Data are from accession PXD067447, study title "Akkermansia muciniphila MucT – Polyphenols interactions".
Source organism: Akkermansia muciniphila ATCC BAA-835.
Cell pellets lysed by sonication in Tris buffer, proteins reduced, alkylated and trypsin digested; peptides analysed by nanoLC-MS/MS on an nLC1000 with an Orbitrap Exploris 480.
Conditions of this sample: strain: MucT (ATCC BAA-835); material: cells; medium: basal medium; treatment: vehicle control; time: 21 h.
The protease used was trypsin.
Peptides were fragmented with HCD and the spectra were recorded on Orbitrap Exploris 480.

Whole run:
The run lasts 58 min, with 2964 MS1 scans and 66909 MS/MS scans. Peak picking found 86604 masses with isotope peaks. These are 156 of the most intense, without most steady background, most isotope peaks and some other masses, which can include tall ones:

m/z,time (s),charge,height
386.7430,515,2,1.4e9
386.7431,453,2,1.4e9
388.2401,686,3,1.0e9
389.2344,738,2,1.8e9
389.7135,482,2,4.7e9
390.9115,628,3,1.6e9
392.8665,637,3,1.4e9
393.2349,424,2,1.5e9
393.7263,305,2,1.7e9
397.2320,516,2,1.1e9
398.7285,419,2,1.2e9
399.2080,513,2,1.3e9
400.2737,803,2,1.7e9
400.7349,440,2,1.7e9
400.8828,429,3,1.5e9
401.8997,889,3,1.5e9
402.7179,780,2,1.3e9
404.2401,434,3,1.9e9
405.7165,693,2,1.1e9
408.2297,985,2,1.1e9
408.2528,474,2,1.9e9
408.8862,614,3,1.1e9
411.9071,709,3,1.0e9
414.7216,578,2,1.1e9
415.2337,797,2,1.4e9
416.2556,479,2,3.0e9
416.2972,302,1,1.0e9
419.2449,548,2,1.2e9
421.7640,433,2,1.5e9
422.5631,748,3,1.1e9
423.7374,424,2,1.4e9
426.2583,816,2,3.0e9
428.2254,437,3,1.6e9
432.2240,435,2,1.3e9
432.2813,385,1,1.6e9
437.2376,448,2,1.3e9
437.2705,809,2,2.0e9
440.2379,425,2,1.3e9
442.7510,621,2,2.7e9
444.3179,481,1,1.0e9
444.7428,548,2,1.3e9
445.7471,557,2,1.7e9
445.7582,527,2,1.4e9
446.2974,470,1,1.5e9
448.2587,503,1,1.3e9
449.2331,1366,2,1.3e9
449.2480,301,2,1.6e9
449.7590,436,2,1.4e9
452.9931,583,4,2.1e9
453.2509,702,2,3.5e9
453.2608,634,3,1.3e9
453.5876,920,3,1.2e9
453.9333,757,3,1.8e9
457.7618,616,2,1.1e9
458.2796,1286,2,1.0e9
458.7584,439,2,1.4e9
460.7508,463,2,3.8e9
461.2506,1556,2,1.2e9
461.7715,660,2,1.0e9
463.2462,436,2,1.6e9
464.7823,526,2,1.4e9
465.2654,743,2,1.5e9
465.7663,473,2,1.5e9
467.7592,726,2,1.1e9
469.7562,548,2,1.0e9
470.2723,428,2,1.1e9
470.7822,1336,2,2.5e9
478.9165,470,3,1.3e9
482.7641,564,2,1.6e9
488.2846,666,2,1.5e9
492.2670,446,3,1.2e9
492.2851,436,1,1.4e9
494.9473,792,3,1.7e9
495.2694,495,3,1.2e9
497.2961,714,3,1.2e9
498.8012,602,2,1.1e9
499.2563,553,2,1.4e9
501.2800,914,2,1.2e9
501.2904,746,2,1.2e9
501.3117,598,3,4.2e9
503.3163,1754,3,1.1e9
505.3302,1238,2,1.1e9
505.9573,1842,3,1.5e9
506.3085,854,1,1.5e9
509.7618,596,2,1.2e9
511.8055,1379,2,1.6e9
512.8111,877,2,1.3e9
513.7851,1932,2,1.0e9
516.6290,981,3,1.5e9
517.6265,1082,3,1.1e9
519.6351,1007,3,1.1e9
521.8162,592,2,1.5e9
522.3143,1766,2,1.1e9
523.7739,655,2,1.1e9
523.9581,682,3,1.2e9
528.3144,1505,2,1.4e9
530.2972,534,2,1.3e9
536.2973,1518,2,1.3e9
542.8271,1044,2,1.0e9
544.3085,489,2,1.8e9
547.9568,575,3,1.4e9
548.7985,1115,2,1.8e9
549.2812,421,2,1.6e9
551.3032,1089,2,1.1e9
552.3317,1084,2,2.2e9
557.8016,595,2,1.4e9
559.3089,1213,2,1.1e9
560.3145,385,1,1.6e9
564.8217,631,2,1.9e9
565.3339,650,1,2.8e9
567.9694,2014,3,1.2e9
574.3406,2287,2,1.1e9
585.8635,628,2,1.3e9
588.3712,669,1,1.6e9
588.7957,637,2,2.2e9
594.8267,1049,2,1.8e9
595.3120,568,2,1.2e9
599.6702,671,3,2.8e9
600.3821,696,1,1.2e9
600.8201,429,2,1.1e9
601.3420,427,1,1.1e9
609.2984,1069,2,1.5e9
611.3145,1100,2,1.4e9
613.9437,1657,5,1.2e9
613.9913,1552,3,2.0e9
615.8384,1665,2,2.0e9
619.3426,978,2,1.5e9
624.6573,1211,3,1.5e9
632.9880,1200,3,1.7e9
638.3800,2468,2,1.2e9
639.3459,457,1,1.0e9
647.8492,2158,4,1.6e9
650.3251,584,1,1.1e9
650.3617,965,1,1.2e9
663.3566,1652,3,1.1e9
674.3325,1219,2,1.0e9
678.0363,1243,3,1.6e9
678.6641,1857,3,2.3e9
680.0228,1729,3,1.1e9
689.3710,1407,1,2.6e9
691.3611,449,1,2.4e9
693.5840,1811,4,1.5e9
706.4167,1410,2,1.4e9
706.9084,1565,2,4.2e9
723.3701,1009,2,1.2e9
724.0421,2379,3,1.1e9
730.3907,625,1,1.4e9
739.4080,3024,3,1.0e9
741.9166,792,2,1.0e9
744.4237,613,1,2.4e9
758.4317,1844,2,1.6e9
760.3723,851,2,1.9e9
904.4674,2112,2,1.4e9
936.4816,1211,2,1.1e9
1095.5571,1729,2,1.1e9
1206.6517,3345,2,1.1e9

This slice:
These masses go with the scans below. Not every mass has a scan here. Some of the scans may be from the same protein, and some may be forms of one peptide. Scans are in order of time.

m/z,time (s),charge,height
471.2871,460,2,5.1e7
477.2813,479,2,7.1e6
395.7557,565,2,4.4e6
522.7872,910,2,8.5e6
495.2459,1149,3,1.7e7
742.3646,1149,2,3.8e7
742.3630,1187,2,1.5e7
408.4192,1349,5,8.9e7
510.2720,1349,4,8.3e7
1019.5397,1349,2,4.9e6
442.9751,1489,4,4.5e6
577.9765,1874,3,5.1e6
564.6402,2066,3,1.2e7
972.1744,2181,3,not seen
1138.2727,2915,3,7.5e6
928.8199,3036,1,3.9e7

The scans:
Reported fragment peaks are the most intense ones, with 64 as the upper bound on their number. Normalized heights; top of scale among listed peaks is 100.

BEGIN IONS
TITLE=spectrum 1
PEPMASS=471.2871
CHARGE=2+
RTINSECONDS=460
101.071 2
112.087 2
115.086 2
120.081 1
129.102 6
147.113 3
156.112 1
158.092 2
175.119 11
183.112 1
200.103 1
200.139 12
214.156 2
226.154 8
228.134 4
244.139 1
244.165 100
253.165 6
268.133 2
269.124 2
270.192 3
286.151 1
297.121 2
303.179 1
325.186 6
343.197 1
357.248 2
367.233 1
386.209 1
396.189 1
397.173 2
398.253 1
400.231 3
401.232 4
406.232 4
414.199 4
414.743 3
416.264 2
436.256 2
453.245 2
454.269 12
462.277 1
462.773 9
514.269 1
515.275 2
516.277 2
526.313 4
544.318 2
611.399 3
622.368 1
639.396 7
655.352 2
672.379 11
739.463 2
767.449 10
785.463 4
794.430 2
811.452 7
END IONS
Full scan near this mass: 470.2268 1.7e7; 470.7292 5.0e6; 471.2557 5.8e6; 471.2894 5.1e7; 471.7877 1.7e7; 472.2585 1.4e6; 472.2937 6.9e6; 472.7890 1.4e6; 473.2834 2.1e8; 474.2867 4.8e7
Annotation:
175.119,y1
303.179,y2
416.264,y3
544.318,y4
672.379,y5
414.743,y6++
270.192,b2
398.253,b3
526.313,b4
639.396,b5
767.449,b6
158.092,y1-NH3
286.151,y2-NH3
655.352,y5-NH3
811.452,y6-NH3
406.232,y6-NH3++
253.165,b2-NH3
622.368,b5-NH3
611.399,a5
739.463,a6
462.277,precursor-H2O++
462.773,precursor-NH3++
101.071,imm(Q)
112.087,imm(R-NH3)
ID: IRQQLQR
Est. probability: 0.99

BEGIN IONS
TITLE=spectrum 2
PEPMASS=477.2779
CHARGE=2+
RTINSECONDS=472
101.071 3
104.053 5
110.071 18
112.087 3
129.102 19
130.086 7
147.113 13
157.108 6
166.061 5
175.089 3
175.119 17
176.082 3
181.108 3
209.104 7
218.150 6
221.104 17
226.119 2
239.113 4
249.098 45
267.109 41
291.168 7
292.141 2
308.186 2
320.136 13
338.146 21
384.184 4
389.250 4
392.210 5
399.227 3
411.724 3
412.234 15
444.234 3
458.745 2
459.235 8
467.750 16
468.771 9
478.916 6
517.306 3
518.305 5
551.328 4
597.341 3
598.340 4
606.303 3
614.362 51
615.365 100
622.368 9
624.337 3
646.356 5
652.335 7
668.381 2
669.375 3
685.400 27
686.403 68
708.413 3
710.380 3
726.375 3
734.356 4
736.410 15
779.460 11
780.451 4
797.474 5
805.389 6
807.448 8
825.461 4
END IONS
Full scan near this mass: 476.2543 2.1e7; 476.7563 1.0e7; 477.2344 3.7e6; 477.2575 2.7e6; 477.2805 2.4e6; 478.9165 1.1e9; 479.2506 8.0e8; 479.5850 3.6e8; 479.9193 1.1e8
Annotation:
147.113,y1
218.150,y2
399.227,y8++
551.328,b5
622.368,b6
736.410,b7
807.448,b8
129.102,y1-H2O
130.086,y1-NH3
708.413,a7
468.771,precursor-NH3++
112.087,imm(R-NH3)
ID: RPPLSANAK
Est. probability: 0.90
Further peaks fit a co-eluting peptide: EHAPQTIR [z=2] - y1 175.119, b2 267.109, b3 338.146, y3 389.250, y4 517.306, y5 614.362, y6 685.400

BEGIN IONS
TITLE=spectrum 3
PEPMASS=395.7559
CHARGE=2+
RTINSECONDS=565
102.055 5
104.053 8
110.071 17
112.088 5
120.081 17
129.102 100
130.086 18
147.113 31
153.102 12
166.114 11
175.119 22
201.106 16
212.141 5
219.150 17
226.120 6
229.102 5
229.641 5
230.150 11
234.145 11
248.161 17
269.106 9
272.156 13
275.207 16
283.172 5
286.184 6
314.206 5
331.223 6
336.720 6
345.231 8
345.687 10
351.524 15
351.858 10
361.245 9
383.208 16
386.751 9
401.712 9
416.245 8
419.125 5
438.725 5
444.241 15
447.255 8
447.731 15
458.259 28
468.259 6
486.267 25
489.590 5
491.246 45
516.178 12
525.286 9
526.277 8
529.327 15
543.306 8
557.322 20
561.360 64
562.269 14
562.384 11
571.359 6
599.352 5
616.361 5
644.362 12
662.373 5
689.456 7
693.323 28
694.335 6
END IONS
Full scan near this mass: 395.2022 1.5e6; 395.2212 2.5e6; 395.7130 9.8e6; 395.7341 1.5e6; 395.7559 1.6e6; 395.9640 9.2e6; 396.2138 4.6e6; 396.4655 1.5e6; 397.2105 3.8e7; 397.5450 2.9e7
Annotation:
147.113,y1
248.161,y2
361.245,y3
561.360,y5
689.456,y6
345.231,y6++
230.150,b2
129.102,y1-H2O
130.086,y1-NH3
336.720,y6-NH3++
212.141,b2-H2O
386.751,precursor-H2O++
314.206,int(SLL)
ID: TKSLLTK
Est. probability: 0.99

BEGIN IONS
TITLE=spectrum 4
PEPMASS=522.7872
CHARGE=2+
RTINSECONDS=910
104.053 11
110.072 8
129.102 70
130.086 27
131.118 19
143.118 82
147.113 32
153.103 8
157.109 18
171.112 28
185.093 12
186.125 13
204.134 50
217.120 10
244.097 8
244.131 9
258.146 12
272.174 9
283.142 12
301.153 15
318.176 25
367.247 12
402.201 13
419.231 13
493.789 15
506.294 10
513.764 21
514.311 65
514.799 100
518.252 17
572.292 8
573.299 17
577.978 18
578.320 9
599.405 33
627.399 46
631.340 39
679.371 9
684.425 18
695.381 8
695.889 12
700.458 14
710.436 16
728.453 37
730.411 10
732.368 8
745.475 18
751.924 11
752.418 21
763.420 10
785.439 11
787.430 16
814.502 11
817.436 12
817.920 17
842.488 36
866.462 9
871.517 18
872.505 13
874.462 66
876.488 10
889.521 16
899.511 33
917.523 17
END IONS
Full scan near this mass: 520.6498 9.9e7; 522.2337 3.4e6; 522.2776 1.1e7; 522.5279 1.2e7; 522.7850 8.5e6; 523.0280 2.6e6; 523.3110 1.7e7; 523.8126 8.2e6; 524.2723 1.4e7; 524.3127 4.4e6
Annotation:
147.113,y1
518.252,y5
631.340,y6
730.411,y7
787.430,y8
874.462,y9
171.112,b2
258.146,b3
129.102,y1-H2O
130.086,y1-NH3
153.103,b2-H2O
143.118,a2
244.131,int(VSG)
ID: AVSGVLNDAAK
Est. probability: 0.99
Further peaks fit a co-eluting peptide: RPIFITNGK [z=2] - y2 204.134, y3 318.176, b3 367.247, b4 514.311, b5 627.399, b7 842.488, b8 899.511

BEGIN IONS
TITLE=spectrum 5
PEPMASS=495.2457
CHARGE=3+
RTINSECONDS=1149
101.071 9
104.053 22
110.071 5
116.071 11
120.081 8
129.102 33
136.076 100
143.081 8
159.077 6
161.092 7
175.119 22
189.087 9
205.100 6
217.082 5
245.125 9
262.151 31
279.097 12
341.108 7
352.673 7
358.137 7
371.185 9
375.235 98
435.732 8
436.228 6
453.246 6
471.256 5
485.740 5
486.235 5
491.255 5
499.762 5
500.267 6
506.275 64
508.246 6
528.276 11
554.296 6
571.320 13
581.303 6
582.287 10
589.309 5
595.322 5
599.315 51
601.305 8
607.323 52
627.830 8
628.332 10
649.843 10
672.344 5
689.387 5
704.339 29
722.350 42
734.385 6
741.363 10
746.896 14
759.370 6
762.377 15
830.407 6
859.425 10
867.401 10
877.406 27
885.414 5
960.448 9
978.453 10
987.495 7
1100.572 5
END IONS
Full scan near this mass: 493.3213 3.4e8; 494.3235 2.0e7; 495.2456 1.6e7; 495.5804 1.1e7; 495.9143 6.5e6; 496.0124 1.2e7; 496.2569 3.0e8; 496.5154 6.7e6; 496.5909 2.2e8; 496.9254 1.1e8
Annotation:
175.119,y1
262.151,y2
375.235,y3
506.275,y4
607.323,y5
722.350,y6
885.414,y7
471.256,b4
528.276,b5
599.315,b6
762.377,b7
877.406,b8
978.453,b9
245.125,y2-NH3
589.309,y5-H2O
704.339,y6-H2O
352.673,y6-H2O++
867.401,y7-H2O
453.246,b4-H2O
581.303,b6-H2O
582.287,b6-NH3
960.448,b9-H2O
571.320,a6
734.385,a7
189.087,int(DT-CO)
217.082,int(DT)
279.097,int(YD)
358.137,int(NDGA)
104.053,imm(M)
136.076,imm(Y)
ID: KINDGAYDTMISR
Est. probability: 0.99

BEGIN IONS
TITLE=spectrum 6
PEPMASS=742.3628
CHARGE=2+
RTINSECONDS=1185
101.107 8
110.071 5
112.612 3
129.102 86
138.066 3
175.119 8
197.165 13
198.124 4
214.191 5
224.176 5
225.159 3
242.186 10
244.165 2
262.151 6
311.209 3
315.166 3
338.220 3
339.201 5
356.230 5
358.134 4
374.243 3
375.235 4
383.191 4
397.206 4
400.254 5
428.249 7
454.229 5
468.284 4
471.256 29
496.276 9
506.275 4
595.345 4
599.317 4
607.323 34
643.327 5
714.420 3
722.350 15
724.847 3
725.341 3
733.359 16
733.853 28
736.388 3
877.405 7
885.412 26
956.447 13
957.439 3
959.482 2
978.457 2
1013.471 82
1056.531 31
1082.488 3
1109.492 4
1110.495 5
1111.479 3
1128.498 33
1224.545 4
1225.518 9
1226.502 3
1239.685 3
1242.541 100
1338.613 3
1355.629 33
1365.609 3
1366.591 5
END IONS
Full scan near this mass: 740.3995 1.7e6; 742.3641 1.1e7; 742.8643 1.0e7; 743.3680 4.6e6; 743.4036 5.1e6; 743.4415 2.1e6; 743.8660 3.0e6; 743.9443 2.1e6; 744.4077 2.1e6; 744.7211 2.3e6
The same neutral mass as scan 5, at another charge. Recurring here: scan 5's b9, y1, y2, y3, y4, y5, y6 and y7.
Annotation:
175.119,y1
262.151,y2
375.235,y3
506.275,y4
607.323,y5
722.350,y6
885.412,y7
956.447,y8
1013.471,y9
1128.498,y10
1242.541,y11
1355.629,y12
242.186,b2
356.230,b3
471.256,b4
599.317,b6
877.405,b8
978.457,b9
1109.492,b10
1110.495,y10-H2O
1111.479,y10-NH3
1225.518,y11-NH3
224.176,b2-H2O
225.159,b2-NH3
338.220,b3-H2O
339.201,b3-NH3
454.229,b4-NH3
101.107,a1
214.191,a2
733.359,precursor-H2O++
733.853,precursor-NH3++
358.134,int(NDGA)
ID: KINDGAYDTMISR
Est. probability: 0.99

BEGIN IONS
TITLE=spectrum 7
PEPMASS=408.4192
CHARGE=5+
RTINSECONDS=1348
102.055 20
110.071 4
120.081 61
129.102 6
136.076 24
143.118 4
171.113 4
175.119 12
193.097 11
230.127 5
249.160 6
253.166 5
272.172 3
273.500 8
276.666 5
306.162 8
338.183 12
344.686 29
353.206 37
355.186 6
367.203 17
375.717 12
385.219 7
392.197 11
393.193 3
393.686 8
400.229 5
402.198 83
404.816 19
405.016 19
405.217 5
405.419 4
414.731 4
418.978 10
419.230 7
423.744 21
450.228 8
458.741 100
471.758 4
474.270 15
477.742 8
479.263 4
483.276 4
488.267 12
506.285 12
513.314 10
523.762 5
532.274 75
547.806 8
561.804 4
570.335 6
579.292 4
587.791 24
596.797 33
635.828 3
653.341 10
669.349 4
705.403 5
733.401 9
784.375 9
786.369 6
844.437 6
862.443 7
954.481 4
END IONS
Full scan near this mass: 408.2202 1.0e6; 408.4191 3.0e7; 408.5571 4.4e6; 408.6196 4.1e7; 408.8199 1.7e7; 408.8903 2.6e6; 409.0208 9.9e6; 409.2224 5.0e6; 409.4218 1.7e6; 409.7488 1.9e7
Annotation:
175.119,y1
338.183,y2
344.686,y5++
230.127,y5+++
402.198,y6++
458.741,y7++
306.162,y7+++
532.274,y8++
355.186,y8+++
596.797,y9++
653.341,y10++
385.219,b3
513.314,b4
570.335,b5
733.401,b6
367.203,b6++
423.744,b7++
488.267,b8++
561.804,b9++
786.369,y6-NH3
393.193,y6-H2O++
393.686,y6-NH3++
450.228,y7-NH3++
523.762,y8-NH3++
587.791,y9-H2O++
954.481,y15-NH3++
253.166,b2-NH3
276.666,b5-H2O++
479.263,b8-H2O++
705.403,a6
404.816,precursor-H2O^5
405.016,precursor-NH3^5
400.229,int(RDK)
102.055,imm(E)
110.071,imm(H)
120.081,imm(F)
136.076,imm(Y)
405.217,precursor-NH3^5 isotope
405.419,precursor-NH3^5 2nd isotope
ID: LRDKGYIEFLDRGHYR
Est. probability: 0.99

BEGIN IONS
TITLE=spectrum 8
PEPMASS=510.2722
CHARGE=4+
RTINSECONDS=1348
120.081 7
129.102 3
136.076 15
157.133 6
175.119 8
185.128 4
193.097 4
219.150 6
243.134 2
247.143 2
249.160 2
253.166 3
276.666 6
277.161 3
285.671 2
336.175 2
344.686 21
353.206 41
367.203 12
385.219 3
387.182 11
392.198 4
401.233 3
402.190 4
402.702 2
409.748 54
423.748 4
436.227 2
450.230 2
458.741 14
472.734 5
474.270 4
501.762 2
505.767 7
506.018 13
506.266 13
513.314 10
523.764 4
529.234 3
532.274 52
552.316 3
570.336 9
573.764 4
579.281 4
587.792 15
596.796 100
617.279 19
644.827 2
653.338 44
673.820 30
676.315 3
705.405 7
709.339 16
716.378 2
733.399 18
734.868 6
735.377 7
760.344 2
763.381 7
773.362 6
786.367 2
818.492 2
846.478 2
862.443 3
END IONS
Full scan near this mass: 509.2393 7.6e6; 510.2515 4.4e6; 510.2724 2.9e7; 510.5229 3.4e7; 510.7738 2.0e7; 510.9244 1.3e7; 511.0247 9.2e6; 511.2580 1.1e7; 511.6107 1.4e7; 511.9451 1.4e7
The same neutral mass as scan 7, in a different charge state and at about the same time. The peaks in common include that scan's b6++, b7++, y1, y5++, y7++, y8++, y9++ and y10++.
Annotation:
175.119,y1
344.686,y5++
458.741,y7++
532.274,y8++
596.796,y9++
653.338,y10++
734.868,y11++
763.381,y12++
385.219,b3
513.314,b4
570.336,b5
285.671,b5++
733.399,b6
367.203,b6++
846.478,b7
423.748,b7++
336.175,y5-NH3++
786.367,y6-NH3
450.230,y7-NH3++
523.764,y8-NH3++
587.792,y9-H2O++
644.827,y10-NH3++
253.166,b2-NH3
276.666,b5-H2O++
277.161,b5-NH3++
716.378,b6-NH3
705.405,a6
818.492,a7
505.767,precursor-H2O++++
506.018,precursor-NH3++++
243.134,int(IE)
120.081,imm(F)
136.076,imm(Y)
506.266,precursor-NH3++++ isotope
ID: LRDKGYIEFLDRGHYR
Est. probability: 0.99

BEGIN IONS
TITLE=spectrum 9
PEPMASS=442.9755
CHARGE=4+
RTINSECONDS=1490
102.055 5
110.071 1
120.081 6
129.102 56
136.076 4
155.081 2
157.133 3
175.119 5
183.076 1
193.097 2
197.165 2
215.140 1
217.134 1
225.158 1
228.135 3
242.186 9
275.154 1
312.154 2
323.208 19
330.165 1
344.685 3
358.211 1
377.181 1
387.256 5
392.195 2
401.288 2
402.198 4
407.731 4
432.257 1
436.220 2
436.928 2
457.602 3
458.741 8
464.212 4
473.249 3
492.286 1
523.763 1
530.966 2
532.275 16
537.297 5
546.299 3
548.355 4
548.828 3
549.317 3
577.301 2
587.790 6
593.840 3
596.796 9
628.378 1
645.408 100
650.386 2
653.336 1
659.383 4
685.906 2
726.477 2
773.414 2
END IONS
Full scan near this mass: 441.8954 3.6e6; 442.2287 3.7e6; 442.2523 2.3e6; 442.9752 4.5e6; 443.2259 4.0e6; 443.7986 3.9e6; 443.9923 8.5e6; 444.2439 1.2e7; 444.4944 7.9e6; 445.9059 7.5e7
Compared with scan 7, this peptide measures about 269.19 Da lighter. Shared peaks include that scan's y1, y5++, y6++, y7++, y8++, y9++ and y10++. Shifted by that mass: that scan's b6 to 464.212 (b4 here).
Annotation:
175.119,y1
344.685,y5++
402.198,y6++
458.741,y7++
532.275,y8++
596.796,y9++
653.336,y10++
464.212,b4
577.301,b5
523.763,y8-NH3++
587.790,y9-H2O++
436.220,a4
102.055,imm(E)
110.071,imm(H)
120.081,imm(F)
136.076,imm(Y)
ID: DKGYIEFLDRGHYR
Est. probability: 0.99

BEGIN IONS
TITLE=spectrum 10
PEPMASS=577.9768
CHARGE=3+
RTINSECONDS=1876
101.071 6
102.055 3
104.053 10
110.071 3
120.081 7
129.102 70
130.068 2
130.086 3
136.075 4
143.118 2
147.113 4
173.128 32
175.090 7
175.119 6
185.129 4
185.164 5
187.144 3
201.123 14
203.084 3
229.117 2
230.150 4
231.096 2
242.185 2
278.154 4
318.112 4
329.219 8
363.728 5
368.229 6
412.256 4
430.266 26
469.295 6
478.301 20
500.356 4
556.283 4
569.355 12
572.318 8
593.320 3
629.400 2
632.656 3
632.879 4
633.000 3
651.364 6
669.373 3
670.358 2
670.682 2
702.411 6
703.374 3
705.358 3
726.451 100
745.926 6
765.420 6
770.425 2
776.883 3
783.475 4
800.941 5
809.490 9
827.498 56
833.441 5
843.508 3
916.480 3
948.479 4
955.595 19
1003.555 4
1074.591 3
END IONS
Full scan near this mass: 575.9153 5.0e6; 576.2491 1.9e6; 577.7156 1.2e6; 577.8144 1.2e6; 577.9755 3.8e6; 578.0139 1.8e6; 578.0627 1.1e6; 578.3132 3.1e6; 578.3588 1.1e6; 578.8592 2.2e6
Annotation:
147.113,y1
278.154,y2
705.358,y7
833.441,y8
1003.555,y10
1074.591,y11
651.364,y13++
765.420,y15++
800.941,y16++
203.084,b2
318.112,b3
129.102,y1-H2O
130.086,y1-NH3
593.320,y12-NH3++
175.090,a2
101.071,imm(Q)
104.053,imm(M)
ID: MADIVQAGLKAGALDMK
Est. probability: 0.90

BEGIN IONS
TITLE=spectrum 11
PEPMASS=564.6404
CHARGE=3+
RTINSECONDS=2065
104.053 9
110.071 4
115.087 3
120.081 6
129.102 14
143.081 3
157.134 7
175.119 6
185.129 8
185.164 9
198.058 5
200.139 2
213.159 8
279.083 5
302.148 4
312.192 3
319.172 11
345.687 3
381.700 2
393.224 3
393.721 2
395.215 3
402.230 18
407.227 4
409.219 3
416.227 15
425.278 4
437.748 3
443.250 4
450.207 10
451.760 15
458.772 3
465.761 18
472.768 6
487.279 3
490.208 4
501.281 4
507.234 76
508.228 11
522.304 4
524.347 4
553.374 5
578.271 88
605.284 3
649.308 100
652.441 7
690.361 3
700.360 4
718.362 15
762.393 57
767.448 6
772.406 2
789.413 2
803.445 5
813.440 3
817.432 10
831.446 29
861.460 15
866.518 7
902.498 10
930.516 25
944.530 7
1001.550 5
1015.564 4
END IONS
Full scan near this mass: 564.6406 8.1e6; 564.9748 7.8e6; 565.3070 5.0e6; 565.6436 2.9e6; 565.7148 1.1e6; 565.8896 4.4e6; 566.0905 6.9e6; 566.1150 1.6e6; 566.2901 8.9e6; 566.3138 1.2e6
Annotation: -
ID: unassigned

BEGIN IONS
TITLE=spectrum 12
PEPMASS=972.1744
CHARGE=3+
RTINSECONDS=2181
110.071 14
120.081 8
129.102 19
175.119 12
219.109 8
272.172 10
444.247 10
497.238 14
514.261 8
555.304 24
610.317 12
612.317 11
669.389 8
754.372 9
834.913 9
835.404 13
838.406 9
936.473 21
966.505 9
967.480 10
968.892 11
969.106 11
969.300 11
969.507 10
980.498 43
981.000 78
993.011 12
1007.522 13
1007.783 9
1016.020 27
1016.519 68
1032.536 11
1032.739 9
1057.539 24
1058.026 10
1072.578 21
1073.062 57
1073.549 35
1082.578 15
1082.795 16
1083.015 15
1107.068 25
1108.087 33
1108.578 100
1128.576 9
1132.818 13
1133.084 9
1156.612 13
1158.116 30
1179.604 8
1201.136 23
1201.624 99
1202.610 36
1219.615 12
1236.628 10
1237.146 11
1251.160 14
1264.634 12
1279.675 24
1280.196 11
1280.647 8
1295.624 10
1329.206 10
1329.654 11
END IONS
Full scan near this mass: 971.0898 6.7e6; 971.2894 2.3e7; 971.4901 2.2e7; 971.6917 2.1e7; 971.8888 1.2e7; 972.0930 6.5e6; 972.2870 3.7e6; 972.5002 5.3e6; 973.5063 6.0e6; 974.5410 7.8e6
Annotation:
175.119,y1
838.406,y8
980.498,y19++
1016.020,y20++
1072.578,y21++
1108.087,y22++
1201.136,y24++
514.261,b6
1082.578,b23++
1007.522,y20-NH3++
497.238,b6-NH3
754.372,b9-NH3
966.505,precursor-NH3+++
120.081,imm(F)
981.000,y19++ isotope
ID: AANTGVSVALAPNGAVIADLRDSSGSPFTR
Est. probability: 0.90

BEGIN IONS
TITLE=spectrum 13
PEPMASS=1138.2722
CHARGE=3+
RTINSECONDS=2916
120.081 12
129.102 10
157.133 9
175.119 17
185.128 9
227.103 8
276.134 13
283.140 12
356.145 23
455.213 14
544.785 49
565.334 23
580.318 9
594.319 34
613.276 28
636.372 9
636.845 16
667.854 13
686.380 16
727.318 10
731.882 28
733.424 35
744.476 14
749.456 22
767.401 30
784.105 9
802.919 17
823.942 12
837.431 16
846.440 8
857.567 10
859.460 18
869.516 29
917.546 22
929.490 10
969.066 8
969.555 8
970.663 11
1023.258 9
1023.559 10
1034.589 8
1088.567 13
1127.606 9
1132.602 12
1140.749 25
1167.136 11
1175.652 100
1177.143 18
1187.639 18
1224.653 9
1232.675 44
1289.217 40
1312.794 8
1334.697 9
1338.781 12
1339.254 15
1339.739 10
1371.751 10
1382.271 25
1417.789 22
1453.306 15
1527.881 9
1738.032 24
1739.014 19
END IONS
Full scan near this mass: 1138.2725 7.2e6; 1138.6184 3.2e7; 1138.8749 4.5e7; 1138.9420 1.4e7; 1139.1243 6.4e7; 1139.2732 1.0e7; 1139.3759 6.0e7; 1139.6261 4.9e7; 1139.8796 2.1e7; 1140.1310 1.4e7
Annotation: -
ID: no confident match

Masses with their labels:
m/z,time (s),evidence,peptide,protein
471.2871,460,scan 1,IRQQLQR,Type II site-specific deoxyribonuclease (B2ULJ8)
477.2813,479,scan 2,RPPLSANAK,Type II site-specific deoxyribonuclease (B2ULJ8)
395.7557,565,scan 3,TKSLLTK,Type II site-specific deoxyribonuclease (B2ULJ8)
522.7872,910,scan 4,AVSGVLNDAAK,Uncharacterized protein (B2UKW1)
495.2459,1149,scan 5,KINDGAYDTMISR,Type II site-specific deoxyribonuclease (B2ULJ8)
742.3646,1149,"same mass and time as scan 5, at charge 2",KINDGAYDTMISR,Type II site-specific deoxyribonuclease (B2ULJ8)
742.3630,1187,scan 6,KINDGAYDTMISR,Type II site-specific deoxyribonuclease (B2ULJ8)
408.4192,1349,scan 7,LRDKGYIEFLDRGHYR,Type II site-specific deoxyribonuclease (B2ULJ8)
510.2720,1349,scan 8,LRDKGYIEFLDRGHYR,Type II site-specific deoxyribonuclease (B2ULJ8)
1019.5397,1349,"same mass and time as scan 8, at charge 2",LRDKGYIEFLDRGHYR,Type II site-specific deoxyribonuclease (B2ULJ8)
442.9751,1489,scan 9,DKGYIEFLDRGHYR,Type II site-specific deoxyribonuclease (B2ULJ8)
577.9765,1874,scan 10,MADIVQAGLKAGALDMK,Uncharacterized protein (B2UKW1)
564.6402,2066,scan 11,unlabelled,-
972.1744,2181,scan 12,AANTGVSVALAPNGAVIADLRDSSGSPFTR,lnt
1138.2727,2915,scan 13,unlabelled,-
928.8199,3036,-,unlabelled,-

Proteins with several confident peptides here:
- Scans 1, 2, 3, 5, 6, 7, 8 and 9: 6 peptides of Type II site-specific deoxyribonuclease (Amuc_1564, B2ULJ8). These scans cover residues 78-90, 128-136, 177-183 and 232-254 of its 256 residues.
- Scans 4 and 10: 2 peptides of Uncharacterized protein (Amuc_1411, B2UKW1). These scans cover residues 54-81 of its 224 residues.